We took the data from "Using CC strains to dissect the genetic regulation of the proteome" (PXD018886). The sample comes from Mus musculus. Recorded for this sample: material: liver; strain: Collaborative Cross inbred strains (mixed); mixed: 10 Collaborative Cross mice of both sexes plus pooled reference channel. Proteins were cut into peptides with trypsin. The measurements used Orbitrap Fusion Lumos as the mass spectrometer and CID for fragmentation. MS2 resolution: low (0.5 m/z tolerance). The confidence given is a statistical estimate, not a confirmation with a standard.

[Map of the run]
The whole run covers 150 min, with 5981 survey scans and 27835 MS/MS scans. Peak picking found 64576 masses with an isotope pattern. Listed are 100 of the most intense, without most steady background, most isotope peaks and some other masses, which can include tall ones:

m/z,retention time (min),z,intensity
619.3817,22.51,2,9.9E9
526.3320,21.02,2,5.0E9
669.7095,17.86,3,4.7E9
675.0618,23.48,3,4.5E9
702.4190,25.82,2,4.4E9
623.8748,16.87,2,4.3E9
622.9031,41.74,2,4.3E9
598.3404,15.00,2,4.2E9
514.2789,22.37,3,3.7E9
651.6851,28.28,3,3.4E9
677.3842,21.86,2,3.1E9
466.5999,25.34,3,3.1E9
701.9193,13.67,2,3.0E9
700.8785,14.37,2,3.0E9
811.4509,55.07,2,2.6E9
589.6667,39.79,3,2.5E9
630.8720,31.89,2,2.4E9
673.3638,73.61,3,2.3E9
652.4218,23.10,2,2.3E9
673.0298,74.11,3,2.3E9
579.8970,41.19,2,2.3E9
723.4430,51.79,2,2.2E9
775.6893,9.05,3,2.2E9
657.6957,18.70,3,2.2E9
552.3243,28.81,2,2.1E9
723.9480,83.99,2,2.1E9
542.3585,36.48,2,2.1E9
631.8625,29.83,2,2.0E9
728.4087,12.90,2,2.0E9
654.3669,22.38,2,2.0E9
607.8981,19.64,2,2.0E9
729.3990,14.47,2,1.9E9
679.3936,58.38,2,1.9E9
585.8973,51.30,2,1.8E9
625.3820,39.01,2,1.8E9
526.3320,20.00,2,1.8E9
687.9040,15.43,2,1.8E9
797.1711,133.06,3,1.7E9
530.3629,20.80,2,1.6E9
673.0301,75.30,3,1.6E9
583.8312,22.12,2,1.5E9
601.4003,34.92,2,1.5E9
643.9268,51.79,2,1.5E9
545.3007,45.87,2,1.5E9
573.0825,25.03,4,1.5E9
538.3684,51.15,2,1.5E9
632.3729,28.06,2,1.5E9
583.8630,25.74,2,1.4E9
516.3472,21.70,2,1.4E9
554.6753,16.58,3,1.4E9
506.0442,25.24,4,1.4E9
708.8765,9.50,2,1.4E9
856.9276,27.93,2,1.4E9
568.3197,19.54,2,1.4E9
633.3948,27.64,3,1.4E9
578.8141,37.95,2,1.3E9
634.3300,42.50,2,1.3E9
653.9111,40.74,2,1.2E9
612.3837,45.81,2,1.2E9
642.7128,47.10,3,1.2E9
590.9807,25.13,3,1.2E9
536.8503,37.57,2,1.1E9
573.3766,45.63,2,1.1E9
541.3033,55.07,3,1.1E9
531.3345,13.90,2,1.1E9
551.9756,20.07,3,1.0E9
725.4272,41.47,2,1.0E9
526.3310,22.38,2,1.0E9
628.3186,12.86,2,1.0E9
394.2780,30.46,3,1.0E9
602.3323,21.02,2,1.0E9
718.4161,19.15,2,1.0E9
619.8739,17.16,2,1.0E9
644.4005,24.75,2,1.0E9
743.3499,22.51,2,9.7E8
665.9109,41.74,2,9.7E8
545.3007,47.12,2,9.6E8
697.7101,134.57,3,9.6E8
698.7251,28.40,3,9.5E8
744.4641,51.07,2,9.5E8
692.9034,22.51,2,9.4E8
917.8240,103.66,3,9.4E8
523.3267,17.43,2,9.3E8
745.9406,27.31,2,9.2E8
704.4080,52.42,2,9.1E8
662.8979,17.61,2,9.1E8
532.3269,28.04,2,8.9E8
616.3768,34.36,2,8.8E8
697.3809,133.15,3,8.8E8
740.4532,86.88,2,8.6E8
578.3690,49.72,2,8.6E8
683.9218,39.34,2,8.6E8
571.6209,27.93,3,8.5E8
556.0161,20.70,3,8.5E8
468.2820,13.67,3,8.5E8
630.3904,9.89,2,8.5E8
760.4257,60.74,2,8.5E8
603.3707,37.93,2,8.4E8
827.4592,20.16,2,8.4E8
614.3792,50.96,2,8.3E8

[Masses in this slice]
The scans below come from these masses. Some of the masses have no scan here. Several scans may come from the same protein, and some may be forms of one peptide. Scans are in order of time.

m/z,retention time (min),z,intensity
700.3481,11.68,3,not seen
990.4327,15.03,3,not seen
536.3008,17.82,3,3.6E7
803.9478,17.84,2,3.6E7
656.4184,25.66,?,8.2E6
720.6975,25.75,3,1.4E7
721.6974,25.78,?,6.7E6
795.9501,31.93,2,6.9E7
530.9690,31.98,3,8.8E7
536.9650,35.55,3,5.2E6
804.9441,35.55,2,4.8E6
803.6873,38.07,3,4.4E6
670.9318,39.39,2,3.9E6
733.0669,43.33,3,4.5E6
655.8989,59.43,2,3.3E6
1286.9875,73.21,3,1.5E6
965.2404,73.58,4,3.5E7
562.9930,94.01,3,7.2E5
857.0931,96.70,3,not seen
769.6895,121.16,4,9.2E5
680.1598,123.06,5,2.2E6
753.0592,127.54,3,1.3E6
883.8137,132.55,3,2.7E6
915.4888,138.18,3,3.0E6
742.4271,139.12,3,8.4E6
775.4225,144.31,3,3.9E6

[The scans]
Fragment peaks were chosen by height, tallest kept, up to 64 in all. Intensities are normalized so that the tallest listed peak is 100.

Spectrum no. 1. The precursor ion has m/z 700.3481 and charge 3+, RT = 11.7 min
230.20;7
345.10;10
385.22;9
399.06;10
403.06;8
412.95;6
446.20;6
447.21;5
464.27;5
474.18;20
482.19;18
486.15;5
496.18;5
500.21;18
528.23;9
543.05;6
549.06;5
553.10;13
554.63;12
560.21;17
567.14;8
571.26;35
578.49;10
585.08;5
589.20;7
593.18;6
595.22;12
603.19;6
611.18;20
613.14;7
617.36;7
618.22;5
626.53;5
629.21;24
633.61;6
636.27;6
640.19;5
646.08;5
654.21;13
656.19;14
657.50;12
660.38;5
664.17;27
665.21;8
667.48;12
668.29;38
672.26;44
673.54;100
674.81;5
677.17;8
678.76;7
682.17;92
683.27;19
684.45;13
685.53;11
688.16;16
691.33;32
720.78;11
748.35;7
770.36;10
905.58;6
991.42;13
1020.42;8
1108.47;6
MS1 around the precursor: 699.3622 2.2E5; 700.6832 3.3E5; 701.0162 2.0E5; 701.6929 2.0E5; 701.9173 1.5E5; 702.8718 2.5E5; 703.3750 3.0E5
Top candidate: (+229.16)-GGFSVQGEPSGAHVPC(+57.02)QR
Posterior probability: 90%
Protein: Protein KHNYN (Khnyn, Q80U38)
Marked peaks: y4 at 560.21, y10 at 1108.47, y10(2+) at 554.63, b4 at 578.49, b8 at 991.42, b13(2+) at 720.78, b14(2+) at 770.36, y3-NH3 at 446.20

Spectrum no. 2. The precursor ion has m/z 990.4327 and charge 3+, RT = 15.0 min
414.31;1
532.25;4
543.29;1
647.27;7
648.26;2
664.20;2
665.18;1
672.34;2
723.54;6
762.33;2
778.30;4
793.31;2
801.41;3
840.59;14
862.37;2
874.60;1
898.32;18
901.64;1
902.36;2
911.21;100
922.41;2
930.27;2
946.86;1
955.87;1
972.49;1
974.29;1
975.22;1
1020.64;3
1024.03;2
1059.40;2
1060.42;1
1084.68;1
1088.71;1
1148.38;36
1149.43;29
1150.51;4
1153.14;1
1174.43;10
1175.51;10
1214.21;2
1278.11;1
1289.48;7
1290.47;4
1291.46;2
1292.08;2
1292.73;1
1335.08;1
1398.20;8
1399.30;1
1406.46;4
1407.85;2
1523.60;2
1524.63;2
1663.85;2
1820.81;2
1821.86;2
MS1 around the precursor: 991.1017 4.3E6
Top candidate: (+229.16)-ALEEEEEDDRPYDPEEEYNPDR isolated at M+1
Posterior probability: 98%
Protein: Death-inducer obliterator 1 (Dido1, Q8C9B9)
Marked peaks: y9 at 1148.38, y12 at 1523.60, y13(2+) at 840.59, y14(2+) at 898.32, b4 at 672.34, b5 at 801.41, b7 at 1059.40, b8 at 1174.43, b9 at 1289.48, b13(2+) at 911.21, y5-NH3 at 647.27, y5-NH3 13C at 648.26, b7 13C at 1060.42, y9 13C at 1149.43, b9 13C at 1290.47

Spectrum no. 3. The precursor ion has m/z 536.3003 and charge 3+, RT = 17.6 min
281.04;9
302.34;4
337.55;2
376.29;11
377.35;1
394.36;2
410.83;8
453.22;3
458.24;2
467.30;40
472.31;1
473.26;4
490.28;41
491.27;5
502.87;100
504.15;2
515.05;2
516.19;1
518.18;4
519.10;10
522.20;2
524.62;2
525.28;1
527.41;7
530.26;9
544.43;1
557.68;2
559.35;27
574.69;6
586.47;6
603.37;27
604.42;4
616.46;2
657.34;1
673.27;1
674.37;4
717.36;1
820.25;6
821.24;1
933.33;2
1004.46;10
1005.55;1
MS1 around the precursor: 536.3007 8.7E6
Top candidate: (+229.16)-NEAEM(+15.99)LAINK(+229.16)
Posterior probability: 99%
Protein: Pyrethroid hydrolase Ces2e (Ces2e, Q8BK48)
Marked peaks: y1 at 376.29, y2 at 490.28, y3 at 603.37, y3(2+) at 302.34, y4 at 674.37, b5 at 820.25, b5(2+) at 410.83, b6 at 933.33, b6(2+) at 467.30, b7 at 1004.46, b7(2+) at 502.87, precursor-H2O(3+) at 530.26, y1 13C at 377.35, y2 13C at 491.27, y3 13C at 604.42, b5 13C at 821.24, b7 13C at 1005.55

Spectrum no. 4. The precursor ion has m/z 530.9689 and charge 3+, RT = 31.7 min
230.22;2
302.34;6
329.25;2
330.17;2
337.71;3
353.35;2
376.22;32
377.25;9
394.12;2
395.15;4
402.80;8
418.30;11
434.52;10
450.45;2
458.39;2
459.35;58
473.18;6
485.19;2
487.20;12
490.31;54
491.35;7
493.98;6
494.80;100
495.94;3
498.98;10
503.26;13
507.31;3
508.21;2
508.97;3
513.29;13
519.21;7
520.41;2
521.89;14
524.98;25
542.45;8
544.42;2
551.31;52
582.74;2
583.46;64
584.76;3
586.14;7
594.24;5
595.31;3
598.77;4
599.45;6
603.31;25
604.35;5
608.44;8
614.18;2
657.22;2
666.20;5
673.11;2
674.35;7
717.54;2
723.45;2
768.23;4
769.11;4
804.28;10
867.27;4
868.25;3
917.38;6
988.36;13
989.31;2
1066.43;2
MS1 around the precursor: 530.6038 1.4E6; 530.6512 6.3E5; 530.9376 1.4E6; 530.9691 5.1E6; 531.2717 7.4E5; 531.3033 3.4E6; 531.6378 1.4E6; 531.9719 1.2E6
Compared with scan 3, this peptide measures about 15.99 Da lighter. Shared peaks include scan 3's y1, y2, y3 and y4. Moved by the same mass, divided by the ion's charge: scan 3's b5 to 804.28, b5(2+) to 402.80, b6 to 917.38, b6(2+) to 459.35, b7 to 988.36.
Top candidate: (+229.16)-NEAEMLAINK(+229.16)
Posterior probability: 99%
Protein: Pyrethroid hydrolase Ces2e (Ces2e, Q8BK48)
Marked peaks: y1 at 376.22, y2 at 490.31, y3 at 603.31, y4 at 674.35, b4 at 673.11, b5 at 804.28, b5(2+) at 402.80, b6 at 917.38, b6(2+) at 459.35, b7 at 988.36, b7(2+) at 494.80, b8(2+) at 551.31, b9(2+) at 608.44, precursor-H2O(3+) at 524.98, y1 13C at 377.25, y2 13C at 491.35, y3 13C at 604.35, b7 13C at 989.31

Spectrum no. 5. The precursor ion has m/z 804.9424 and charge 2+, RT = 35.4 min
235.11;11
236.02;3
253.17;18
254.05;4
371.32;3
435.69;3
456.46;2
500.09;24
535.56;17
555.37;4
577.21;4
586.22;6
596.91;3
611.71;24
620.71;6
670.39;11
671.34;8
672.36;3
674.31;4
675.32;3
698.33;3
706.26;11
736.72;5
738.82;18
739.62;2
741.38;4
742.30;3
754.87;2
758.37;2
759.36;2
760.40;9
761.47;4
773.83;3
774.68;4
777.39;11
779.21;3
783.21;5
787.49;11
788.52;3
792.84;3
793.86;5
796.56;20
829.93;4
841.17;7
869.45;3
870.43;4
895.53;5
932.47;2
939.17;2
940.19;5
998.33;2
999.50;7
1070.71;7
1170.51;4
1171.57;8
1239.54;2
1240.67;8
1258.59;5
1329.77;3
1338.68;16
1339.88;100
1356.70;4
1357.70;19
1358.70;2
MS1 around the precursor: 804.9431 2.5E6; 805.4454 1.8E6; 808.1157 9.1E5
Top candidate: (+229.16)-IIVDAQEATSVPH
Posterior probability: 99%
Protein: Thioredoxin reductase 2, mitochondrial (Txnrd2, Q9JLT4)
Marked peaks: y2 at 253.17, b2 at 456.46, b3 at 555.37, b4 at 670.39, b5 at 741.38, b6 at 869.45, b9 at 1170.51, b11 at 1356.70, y2-H2O at 235.11, b10-NH3 at 1240.67, b11-H2O at 1338.68, b11-NH3 at 1339.88

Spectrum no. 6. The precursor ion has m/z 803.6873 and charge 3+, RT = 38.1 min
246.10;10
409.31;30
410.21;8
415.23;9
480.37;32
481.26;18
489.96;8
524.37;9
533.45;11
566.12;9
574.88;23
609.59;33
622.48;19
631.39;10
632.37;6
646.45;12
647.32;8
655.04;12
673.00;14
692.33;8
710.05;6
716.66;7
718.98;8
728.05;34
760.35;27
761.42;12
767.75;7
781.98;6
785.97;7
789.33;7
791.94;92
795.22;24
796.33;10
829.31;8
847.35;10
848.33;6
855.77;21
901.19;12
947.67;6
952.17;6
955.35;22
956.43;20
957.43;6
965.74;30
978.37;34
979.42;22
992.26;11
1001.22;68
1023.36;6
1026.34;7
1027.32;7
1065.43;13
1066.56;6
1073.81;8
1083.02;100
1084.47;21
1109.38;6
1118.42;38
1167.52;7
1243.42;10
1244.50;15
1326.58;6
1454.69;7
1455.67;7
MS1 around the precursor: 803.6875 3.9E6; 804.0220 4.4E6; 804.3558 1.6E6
Top candidate: (+229.16)-SSNLESMSTC(+57.02)GAC(+57.02)WEAYAR
Posterior probability: 99%
Protein: Damage-control phosphatase ARMT1 (Armt1, A6H630)
Marked peaks: y2 at 246.10, y3 at 409.31, y4 at 480.37, y5 at 609.59, y6 at 795.22, y7 at 955.35, y8 at 1026.34, y10 at 1243.42, y10(2+) at 622.48, y11(2+) at 673.00, y12(2+) at 716.66, y13(2+) at 781.98, b4 at 631.39, b5 at 760.35, b6 at 847.35, b7 at 978.37, b8 at 1065.43, b10 at 1326.58, b11(2+) at 692.33, b12 at 1454.69, b12(2+) at 728.05, b14(2+) at 901.19, b15(2+) at 965.74, b16(2+) at 1001.22, b18(2+) at 1118.42, b6-H2O at 829.31, b9-H2O(2+) at 574.88, b10-H2O(2+) at 655.04, b12-H2O(2+) at 718.98, y9-H2O(2+) or b8(2+) at 533.45, y3 13C at 410.21, b5 13C at 761.42, y6 13C at 796.33, b6 13C at 848.33, b7 13C at 979.42, b8 13C at 1066.56, b12 13C at 1455.67

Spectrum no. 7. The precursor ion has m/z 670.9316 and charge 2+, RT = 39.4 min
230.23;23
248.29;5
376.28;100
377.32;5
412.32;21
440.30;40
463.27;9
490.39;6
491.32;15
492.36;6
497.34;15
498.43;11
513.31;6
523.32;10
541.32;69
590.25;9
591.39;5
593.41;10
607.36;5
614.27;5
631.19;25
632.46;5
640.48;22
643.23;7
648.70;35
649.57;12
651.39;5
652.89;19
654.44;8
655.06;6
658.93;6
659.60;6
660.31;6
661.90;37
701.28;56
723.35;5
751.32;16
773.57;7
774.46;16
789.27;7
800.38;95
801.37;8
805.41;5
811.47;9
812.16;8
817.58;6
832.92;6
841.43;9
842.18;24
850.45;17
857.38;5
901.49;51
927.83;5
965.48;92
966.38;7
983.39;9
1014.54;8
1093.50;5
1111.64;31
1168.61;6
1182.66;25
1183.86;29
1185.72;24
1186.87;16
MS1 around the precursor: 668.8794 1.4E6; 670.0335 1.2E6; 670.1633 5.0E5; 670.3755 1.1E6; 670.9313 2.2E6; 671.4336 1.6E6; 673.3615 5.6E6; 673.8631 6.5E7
Top candidate: (+229.16)-PITPLVDK(+229.16)
Posterior probability: 99%
Protein: Damage-control phosphatase ARMT1 (Armt1, A6H630)
Marked peaks: y1 at 376.28, y2 at 491.32, y3 at 590.25, y5 at 800.38, y6 at 901.49, y7 at 1014.54, b2 at 440.30, b3 at 541.32, b5 at 751.32, b6 at 850.45, b7 at 965.48, b3-H2O at 523.32, a2 at 412.32, a3 at 513.31, a5 at 723.35, precursor-H2O(2+) at 661.90, y1 13C at 377.32, y2 13C at 492.36, y5 13C at 801.37, b7 13C at 966.38

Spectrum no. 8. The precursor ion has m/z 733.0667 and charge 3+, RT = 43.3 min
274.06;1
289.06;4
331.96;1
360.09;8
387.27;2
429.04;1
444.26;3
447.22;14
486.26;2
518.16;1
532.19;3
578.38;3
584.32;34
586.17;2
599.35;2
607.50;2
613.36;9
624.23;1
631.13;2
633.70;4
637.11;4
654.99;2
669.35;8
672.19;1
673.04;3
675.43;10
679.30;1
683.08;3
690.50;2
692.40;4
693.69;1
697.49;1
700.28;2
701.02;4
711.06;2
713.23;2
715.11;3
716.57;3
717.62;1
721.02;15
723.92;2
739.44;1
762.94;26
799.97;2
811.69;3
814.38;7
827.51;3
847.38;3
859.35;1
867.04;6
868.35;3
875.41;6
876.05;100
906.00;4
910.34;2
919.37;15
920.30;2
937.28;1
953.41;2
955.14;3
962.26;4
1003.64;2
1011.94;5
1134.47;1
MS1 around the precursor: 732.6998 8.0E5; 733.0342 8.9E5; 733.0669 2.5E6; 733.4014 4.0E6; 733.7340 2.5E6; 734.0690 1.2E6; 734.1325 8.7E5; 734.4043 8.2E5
Top candidate: (+42.01)-MDASPEPQQK(+229.16)GGTLVLVR
Posterior probability: 99%
Protein: Sulfate anion transporter 1 (Slc26a1, P58735)
Marked peaks: y3 at 387.27, y4 at 486.26, y8 at 814.38, y12(2+) at 762.94, y13(2+) at 827.51, y14(2+) at 876.05, y14(3+) at 584.32, y15(2+) at 919.37, y15(3+) at 613.36, y16(2+) at 955.14, y17(3+) at 675.43, b2 at 289.06, b3 at 360.09, b4 at 447.22, b6 at 673.04, b10(2+) at 692.40, b11(2+) at 721.02, b15(2+) at 906.00, b17(2+) at 1011.94

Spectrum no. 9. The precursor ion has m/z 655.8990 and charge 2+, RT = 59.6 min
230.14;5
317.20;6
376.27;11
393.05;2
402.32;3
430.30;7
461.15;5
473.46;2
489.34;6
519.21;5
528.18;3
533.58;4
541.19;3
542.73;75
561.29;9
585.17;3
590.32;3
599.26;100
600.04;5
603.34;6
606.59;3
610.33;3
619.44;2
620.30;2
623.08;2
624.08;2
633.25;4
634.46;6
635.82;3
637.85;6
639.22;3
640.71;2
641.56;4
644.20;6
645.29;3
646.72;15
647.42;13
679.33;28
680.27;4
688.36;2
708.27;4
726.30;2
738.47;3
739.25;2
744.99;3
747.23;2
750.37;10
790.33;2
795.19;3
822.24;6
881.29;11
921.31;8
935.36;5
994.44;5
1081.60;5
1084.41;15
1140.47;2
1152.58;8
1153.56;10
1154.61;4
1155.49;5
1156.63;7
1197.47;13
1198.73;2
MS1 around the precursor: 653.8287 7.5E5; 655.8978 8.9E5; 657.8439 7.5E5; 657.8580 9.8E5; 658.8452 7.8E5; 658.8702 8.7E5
Top candidate: (+229.16)-SLMFNLK(+229.16)
Posterior probability: 85%
Runners-up: (+229.16)-SIMFNLK(+229.16) [15%]
Protein: Death-inducer obliterator 1 (Dido1, Q8C9B9)
Marked peaks (first sequence): y1 at 376.27, y2 at 489.34, y3 at 603.34, y4 at 750.37, y5 at 881.29, b1 at 317.20, b2 at 430.30, b3 at 561.29, b4 at 708.27, a2 at 402.32, precursor-H2O(2+) at 646.72

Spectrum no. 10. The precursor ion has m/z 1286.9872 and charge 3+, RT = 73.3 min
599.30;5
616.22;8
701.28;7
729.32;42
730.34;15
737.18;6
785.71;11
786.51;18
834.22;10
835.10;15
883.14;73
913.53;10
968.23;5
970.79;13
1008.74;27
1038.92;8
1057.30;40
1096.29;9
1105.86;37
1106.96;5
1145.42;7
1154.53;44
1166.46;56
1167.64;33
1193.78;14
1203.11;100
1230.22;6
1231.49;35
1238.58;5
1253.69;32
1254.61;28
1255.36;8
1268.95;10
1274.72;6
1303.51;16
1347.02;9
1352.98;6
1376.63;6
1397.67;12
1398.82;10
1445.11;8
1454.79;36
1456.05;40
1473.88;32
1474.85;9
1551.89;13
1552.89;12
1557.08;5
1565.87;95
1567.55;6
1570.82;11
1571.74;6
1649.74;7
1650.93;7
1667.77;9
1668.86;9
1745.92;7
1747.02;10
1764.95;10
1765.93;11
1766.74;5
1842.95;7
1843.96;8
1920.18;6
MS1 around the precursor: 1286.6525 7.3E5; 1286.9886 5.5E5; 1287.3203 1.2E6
Top candidate: (+229.16)-ELSGLPSGPSVGSGPPPPPPGPPPPPIPTSSGSDDSASR isolated at M+1
Posterior probability: 99%
Protein: a variant or close relative of Adenylyl cyclase-associated protein 1 (Cap1, P40124)
Marked peaks: y7 at 737.18, y10 at 968.23, y12 at 1166.46, y14 at 1376.63, y16 at 1570.82, y17 at 1667.77, y18 at 1764.95, y18(2+) at 883.14, y21(2+) at 1008.74, y22(2+) at 1057.30, y23(2+) at 1105.86, y26(2+) at 1231.49, y27(2+) at 1274.72, y28(2+) at 1303.51, y29(2+) at 1352.98, b4 at 616.22, b5 at 729.32, b7 at 913.53, b11 at 1253.69, b13 at 1397.67, b14 at 1454.79, b15 at 1551.89, b17 at 1745.92, b18 at 1842.95, b19(2+) at 970.79, b22(2+) at 1096.29, b27(2+) at 1347.02, y17-H2O at 1649.74, b10 or y24(2+) at 1154.53, b5 13C at 730.34, y12 13C at 1167.64, b11 13C at 1254.61, b13 13C at 1398.82, b15 13C at 1552.89, y16 13C at 1571.74, y17-H2O 13C at 1650.93, y17 13C at 1668.86, y18 13C at 1765.93, b18 13C at 1843.96

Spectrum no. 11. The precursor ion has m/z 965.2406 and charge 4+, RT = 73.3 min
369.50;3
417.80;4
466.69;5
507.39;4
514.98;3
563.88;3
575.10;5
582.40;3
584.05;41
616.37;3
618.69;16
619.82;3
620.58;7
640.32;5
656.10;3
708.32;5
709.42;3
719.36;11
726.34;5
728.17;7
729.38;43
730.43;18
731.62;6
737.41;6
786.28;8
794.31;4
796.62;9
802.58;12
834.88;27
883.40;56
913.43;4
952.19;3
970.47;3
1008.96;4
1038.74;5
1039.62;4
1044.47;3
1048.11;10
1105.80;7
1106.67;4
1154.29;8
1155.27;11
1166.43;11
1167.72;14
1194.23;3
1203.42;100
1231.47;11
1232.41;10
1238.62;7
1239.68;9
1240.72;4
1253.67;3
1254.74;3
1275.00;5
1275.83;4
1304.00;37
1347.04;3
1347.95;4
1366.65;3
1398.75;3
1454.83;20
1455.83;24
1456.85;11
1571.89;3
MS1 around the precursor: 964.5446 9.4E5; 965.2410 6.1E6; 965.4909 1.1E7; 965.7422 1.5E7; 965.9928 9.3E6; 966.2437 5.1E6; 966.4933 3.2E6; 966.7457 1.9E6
Top candidate: (+229.16)-ELSGLPSGPSVGSGPPPPPPGPPPPPIPTSSGSDDSASR
Posterior probability: 90%
Protein: a variant or close relative of Adenylyl cyclase-associated protein 1 (Cap1, P40124)
Marked peaks: y8 at 794.31, y12 at 1166.43, y12(2+) at 584.05, y13(2+) at 640.32, y16(2+) at 786.28, y17(2+) at 834.88, y18(2+) at 883.40, y23(2+) at 1105.80, y26(2+) at 1231.47, b4 at 616.37, b5 at 729.38, b7 at 913.43, b11 at 1253.67, b14 at 1454.83, y7-H2O at 719.36, b5 13C at 730.43

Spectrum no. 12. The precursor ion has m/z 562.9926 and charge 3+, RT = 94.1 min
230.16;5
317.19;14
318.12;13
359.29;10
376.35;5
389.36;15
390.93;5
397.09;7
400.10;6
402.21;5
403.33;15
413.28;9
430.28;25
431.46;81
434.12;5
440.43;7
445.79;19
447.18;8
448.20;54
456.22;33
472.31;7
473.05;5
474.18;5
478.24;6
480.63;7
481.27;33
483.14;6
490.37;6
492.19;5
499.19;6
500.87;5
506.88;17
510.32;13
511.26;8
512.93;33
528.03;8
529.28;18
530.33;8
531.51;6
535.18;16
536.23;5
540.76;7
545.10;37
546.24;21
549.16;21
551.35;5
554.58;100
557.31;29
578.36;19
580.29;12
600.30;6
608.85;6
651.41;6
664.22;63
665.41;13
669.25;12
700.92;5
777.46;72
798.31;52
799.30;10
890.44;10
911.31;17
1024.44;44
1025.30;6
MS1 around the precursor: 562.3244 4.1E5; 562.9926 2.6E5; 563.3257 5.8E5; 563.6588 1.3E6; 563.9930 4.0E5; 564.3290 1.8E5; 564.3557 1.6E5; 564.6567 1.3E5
Top candidate: unknown

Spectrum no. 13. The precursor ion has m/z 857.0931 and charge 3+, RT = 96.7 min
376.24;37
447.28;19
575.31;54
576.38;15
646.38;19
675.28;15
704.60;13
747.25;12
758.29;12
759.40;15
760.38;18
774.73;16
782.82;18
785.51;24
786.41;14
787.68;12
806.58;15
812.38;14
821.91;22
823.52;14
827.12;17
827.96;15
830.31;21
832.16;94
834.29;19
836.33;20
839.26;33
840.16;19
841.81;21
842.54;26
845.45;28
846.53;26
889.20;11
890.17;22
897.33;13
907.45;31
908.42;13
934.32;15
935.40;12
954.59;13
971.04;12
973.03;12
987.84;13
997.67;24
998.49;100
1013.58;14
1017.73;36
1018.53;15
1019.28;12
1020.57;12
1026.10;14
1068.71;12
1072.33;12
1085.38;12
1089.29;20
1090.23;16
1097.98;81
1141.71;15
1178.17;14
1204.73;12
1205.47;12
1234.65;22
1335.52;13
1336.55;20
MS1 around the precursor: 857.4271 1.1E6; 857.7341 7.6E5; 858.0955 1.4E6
Top candidate: (+229.16)-SVNEVMEWMNNVM(+15.99)NAQAK(+229.16)
Posterior probability: 99%
Protein: Heat shock protein 105 kDa (Hsph1, Q61699)
Marked peaks: y1 at 376.24, y2 at 447.28, y3 at 575.31, y4 at 646.38, y5 at 760.38, y6 at 907.45, y9 at 1234.65, y15(2+) at 1020.57, b9 at 1335.52, b11(2+) at 782.82, b12(2+) at 832.16, b17(2+) at 1097.98, y3 13C at 576.38, y6 13C at 908.42

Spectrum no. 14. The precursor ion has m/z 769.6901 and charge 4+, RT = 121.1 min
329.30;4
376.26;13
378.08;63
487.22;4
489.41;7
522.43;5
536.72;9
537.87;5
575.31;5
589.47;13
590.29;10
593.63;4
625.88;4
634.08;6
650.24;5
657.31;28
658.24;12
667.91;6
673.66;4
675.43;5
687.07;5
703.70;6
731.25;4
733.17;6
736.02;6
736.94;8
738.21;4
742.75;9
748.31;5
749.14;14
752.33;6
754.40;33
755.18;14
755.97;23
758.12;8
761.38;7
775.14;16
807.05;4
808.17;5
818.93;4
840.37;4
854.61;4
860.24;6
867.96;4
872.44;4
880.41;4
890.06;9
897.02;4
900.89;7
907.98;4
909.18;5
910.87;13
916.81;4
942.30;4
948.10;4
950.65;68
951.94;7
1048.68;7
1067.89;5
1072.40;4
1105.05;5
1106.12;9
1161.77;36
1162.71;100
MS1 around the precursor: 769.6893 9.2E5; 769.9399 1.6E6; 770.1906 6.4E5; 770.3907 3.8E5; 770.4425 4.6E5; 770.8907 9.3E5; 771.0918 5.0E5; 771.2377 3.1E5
Top candidate: (+229.16)-GSEIEDLVLLDEEARPVNLPPALK(+229.16)
Posterior probability: 90%
Protein: CDKN2A-interacting protein (Cdkn2aip, Q8BI72)
Marked peaks: y1 at 376.26, y2 at 489.41, y4 at 657.31, y5 at 754.40, y5(2+) at 378.08, y9(2+) at 589.47, b6 at 860.24, b8 at 1072.40, b8(2+) at 536.72, b18(2+) at 1105.05, b19(2+) at 1161.77, y4 13C at 658.24

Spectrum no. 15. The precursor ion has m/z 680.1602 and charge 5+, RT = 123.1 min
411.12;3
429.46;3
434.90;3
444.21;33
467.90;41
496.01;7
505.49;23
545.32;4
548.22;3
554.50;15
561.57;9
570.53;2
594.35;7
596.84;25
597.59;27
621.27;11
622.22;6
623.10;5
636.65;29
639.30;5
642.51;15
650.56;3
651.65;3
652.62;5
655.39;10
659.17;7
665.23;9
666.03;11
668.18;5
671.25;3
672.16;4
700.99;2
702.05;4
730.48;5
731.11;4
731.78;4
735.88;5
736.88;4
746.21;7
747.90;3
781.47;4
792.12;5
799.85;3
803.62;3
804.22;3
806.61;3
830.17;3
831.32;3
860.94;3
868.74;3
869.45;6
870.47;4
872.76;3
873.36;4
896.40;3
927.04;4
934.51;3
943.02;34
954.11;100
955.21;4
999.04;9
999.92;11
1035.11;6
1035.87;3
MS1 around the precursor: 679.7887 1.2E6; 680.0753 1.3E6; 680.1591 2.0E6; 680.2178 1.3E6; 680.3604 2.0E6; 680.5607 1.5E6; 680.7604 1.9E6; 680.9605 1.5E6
Top candidate: (+229.16)-LRPLMPAIAHALFMDITHDNEC(+57.02)PIVHR
Posterior probability: 99%
Protein: Glycogen debranching enzyme (Agl, F8VPN4)
Marked peaks: y5 at 621.27, y6 at 781.47, y16(2+) at 999.04, b8(2+) at 561.57, b9(2+) at 596.84, b10(2+) at 665.23, b13(3+) at 554.50, b15(2+) at 954.11, b15(3+) at 636.65, y5 13C at 622.22

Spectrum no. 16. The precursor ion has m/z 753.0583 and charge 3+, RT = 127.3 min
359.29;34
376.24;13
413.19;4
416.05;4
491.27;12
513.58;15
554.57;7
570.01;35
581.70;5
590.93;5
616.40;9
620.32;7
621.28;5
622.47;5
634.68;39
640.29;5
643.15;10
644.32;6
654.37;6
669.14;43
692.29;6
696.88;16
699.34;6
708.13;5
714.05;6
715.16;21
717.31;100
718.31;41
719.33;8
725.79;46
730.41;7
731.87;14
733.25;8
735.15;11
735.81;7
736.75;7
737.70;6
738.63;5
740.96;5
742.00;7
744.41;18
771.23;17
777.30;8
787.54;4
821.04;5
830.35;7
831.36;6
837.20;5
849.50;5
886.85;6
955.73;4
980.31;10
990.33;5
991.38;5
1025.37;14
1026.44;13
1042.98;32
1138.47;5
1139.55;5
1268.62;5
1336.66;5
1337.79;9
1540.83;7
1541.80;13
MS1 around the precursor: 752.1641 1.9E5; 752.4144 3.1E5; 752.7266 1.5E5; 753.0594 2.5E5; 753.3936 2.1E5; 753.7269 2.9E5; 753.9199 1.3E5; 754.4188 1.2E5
Top candidate: (+229.16)-WLYFDALEC(+57.02)LPEDK(+229.16)
Posterior probability: 99%
Protein: Ubiquitin-like modifier-activating enzyme 1 (Uba1, Q02053)
Marked peaks: y1 at 376.24, y2 at 491.27, y3 at 620.32, y4 at 717.31, y5 at 830.35, y6 at 990.33, b3 at 692.29, b6 at 1025.37, b7 at 1138.47, b7(2+) at 570.01, b8(2+) at 634.68, b10 at 1540.83, b10(2+) at 771.23, y4-H2O at 699.34, y9-H2O(2+) at 643.15, y4(2+) or y1-NH3 at 359.29, y4 13C at 718.31

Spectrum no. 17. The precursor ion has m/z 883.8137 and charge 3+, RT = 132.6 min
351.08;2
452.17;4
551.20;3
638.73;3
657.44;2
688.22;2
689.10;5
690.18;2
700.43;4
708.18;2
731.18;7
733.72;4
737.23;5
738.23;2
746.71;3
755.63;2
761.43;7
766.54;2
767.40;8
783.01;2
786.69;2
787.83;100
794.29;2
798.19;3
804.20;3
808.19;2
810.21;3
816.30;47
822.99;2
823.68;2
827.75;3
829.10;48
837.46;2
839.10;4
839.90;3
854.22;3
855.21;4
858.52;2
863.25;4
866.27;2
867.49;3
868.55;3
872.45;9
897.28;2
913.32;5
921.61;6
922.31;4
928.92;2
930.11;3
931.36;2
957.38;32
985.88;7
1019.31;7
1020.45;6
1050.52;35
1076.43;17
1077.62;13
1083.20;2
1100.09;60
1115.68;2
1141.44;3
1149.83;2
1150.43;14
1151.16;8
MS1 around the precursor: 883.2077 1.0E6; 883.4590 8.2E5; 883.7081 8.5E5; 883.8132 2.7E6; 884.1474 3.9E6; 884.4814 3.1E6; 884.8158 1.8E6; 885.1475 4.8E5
Top candidate: (+229.16)-EPPQLVLGLHFLGPNAGEVTQGF
Posterior probability: 99%
Protein: Thioredoxin reductase 2, mitochondrial (Txnrd2, Q9JLT4)
Marked peaks: y4 at 452.17, y5 at 551.20, y9 at 922.31, y10 at 1019.31, y11 at 1076.43, b12(2+) at 787.83, b13(2+) at 816.30, b15(2+) at 921.61, b16(2+) at 957.38, b18(2+) at 1050.52, b19(2+) at 1100.09, b20(2+) at 1150.43, y10 13C at 1020.45, y11 13C at 1077.62

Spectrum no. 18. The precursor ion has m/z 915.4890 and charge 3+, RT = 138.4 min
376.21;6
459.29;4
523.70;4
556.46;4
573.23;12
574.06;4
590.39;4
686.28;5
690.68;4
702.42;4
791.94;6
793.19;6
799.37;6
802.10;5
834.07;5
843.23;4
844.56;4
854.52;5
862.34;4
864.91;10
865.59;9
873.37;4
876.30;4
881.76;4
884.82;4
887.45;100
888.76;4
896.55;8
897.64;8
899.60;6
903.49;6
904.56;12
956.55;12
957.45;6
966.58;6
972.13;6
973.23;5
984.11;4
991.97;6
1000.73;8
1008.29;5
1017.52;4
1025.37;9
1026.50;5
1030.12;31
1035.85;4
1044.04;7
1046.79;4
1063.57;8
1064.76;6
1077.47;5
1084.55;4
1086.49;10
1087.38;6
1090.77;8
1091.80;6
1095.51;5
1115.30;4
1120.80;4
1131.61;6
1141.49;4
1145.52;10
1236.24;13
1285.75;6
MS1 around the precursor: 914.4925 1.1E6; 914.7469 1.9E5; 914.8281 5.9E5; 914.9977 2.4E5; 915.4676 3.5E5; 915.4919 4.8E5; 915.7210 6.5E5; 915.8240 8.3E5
Top candidate: (+229.16)-TSGDTLELVEESLDLNLLNNAVR
Posterior probability: 90%
Protein: Nuclear pore complex protein Nup160 (Nup160, Q9Z0W3)
Marked peaks: y4 at 459.29, y5 at 573.23, y6 at 686.28, y7 at 799.37, y10 at 1141.49, b9 at 1145.52, b17(2+) at 1030.12, b18(2+) at 1086.49, b21(2+) at 1236.24, y5 13C at 574.06

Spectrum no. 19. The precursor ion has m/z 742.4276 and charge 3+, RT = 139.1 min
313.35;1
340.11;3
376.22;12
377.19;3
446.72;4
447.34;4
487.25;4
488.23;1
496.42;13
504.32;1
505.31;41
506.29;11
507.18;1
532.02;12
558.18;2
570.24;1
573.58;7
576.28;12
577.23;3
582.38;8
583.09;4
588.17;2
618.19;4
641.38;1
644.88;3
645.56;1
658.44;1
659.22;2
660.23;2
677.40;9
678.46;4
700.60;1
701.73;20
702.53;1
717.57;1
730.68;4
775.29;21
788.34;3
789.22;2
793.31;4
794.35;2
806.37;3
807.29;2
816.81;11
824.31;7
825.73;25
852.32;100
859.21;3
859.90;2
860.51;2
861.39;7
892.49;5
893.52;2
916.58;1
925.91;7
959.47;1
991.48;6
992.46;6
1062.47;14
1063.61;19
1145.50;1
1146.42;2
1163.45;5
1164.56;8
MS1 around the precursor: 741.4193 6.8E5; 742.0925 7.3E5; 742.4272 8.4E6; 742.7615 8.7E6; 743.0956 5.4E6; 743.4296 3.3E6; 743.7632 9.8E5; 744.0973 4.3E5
Top candidate: (+229.16)-FTIAMVVAPELFTAEK(+229.16)
Posterior probability: 99%
Protein: Glycogen debranching enzyme (Agl, F8VPN4)
Marked peaks: y1 at 376.22, y2 at 505.31, y3 at 576.28, y4 at 677.40, y5 at 824.31, y8 at 1163.45, y8(2+) at 582.38, b5 at 793.31, b6 at 892.49, b7 at 991.48, b7(2+) at 496.42, b8 at 1062.47, b8(2+) at 532.02, b10(2+) at 644.88, b11(2+) at 701.73, b13(2+) at 825.73, y2-H2O at 487.25, y5-H2O at 806.37, b14-H2O(2+) at 852.32, b5-H2O or b12(2+) at 775.29, b13-H2O(2+) or b13-NH3(2+) at 816.81, y2-H2O 13C at 488.23, y2 13C at 506.29, y3 13C at 577.23, y4 13C at 678.46, b5 13C at 794.35, b6 13C at 893.52

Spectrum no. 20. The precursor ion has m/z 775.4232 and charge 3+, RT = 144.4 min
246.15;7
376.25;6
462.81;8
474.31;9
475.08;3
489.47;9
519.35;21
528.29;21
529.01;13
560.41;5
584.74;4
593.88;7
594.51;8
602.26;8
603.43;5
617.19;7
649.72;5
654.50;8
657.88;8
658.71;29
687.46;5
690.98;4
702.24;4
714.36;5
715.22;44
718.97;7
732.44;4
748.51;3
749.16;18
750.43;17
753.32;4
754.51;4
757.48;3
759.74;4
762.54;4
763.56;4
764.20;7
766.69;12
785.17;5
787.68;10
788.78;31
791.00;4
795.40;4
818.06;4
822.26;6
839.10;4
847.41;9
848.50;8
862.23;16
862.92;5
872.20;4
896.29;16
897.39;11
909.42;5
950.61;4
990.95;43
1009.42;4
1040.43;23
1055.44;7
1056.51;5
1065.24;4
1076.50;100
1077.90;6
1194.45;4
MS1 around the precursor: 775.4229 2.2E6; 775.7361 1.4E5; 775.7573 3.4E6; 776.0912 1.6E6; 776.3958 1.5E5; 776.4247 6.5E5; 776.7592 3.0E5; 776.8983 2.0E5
Top candidate: (+229.16)-LVSSPQTIMELFFQEVAR
Posterior probability: 90%
Protein: Nuclear pore complex protein Nup160 (Nup160, Q9Z0W3)
Marked peaks: y2 at 246.15, y4 at 474.31, y5 at 602.26, y6 at 749.16, y7 at 896.29, y8 at 1009.42, b3 at 529.01, b8 at 1055.44, b8(2+) at 528.29, b9(2+) at 593.88, b10(2+) at 658.71, b11(2+) at 715.22, b12(2+) at 788.78, b13(2+) at 862.23, b15(2+) at 990.95, b16(2+) at 1040.43, y7 13C at 897.39, b8 13C at 1056.51

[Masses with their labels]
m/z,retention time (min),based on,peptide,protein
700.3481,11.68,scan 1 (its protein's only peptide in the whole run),(+229.16)-GGFSVQGEPSGAHVPC(+57.02)QR,Khnyn (rests on one peptide)
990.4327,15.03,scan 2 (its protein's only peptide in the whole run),(+229.16)-ALEEEEEDDRPYDPEEEYNPDR isolated at M+1,Dido1 (rests on one peptide)
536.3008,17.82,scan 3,(+229.16)-NEAEM(+15.99)LAINK(+229.16),Ces2e
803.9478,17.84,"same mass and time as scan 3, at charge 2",(+229.16)-NEAEM(+15.99)LAINK(+229.16),Ces2e
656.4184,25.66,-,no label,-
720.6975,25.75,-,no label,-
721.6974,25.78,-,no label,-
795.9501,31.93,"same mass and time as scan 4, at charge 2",(+229.16)-NEAEMLAINK(+229.16),Ces2e
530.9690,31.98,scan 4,(+229.16)-NEAEMLAINK(+229.16),Ces2e
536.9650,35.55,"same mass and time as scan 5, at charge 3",(+229.16)-IIVDAQEATSVPH,Txnrd2
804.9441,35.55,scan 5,(+229.16)-IIVDAQEATSVPH,Txnrd2
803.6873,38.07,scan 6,(+229.16)-SSNLESMSTC(+57.02)GAC(+57.02)WEAYAR,Armt1
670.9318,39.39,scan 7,(+229.16)-PITPLVDK(+229.16),Armt1
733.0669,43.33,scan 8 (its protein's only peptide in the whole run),(+42.01)-MDASPEPQQK(+229.16)GGTLVLVR,Slc26a1 (rests on one peptide)
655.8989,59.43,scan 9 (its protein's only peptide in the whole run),(+229.16)-SLMFNLK(+229.16),Dido1 (rests on one peptide)
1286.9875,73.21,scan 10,(+229.16)-ELSGLPSGPSVGSGPPPPPPGPPPPPIPTSSGSDDSASR isolated at M+1,a variant or close relative of Cap1
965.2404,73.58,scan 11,(+229.16)-ELSGLPSGPSVGSGPPPPPPGPPPPPIPTSSGSDDSASR,a variant or close relative of Cap1
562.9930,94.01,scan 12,no label,-
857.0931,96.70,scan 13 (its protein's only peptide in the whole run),(+229.16)-SVNEVMEWMNNVM(+15.99)NAQAK(+229.16),Hsph1 (rests on one peptide)
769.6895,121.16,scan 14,(+229.16)-GSEIEDLVLLDEEARPVNLPPALK(+229.16),Cdkn2aip
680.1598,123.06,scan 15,(+229.16)-LRPLMPAIAHALFMDITHDNEC(+57.02)PIVHR,Agl
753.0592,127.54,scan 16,(+229.16)-WLYFDALEC(+57.02)LPEDK(+229.16),Uba1
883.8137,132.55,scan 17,(+229.16)-EPPQLVLGLHFLGPNAGEVTQGF,Txnrd2
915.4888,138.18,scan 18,(+229.16)-TSGDTLELVEESLDLNLLNNAVR,Nup160
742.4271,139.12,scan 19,(+229.16)-FTIAMVVAPELFTAEK(+229.16),Agl
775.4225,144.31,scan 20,(+229.16)-LVSSPQTIMELFFQEVAR,Nup160

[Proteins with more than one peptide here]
- Scans 2 and 9: 2 peptides of Death-inducer obliterator 1 (Dido1, Q8C9B9). These scans cover residues 724-730 and 1370-1391 of its 2256 residues.
- Scans 5 and 17: 2 peptides of Thioredoxin reductase 2, mitochondrial (Txnrd2, Q9JLT4). These scans cover residues 341-353 and 455-477 of its 524 residues.
- Scans 6 and 7: 2 peptides of Damage-control phosphatase ARMT1 (Armt1, A6H630). These scans cover residues 74-81 and 304-322 of its 439 residues.
- Scans 15 and 19: 2 peptides of Glycogen debranching enzyme (Agl, F8VPN4). These scans cover residues 609-635 and 1381-1396 of its 1532 residues.
- Scans 18 and 20: 2 peptides of Nuclear pore complex protein Nup160 (Nup160, Q9Z0W3). These scans cover residues 73-95 and 781-798 of its 1402 residues.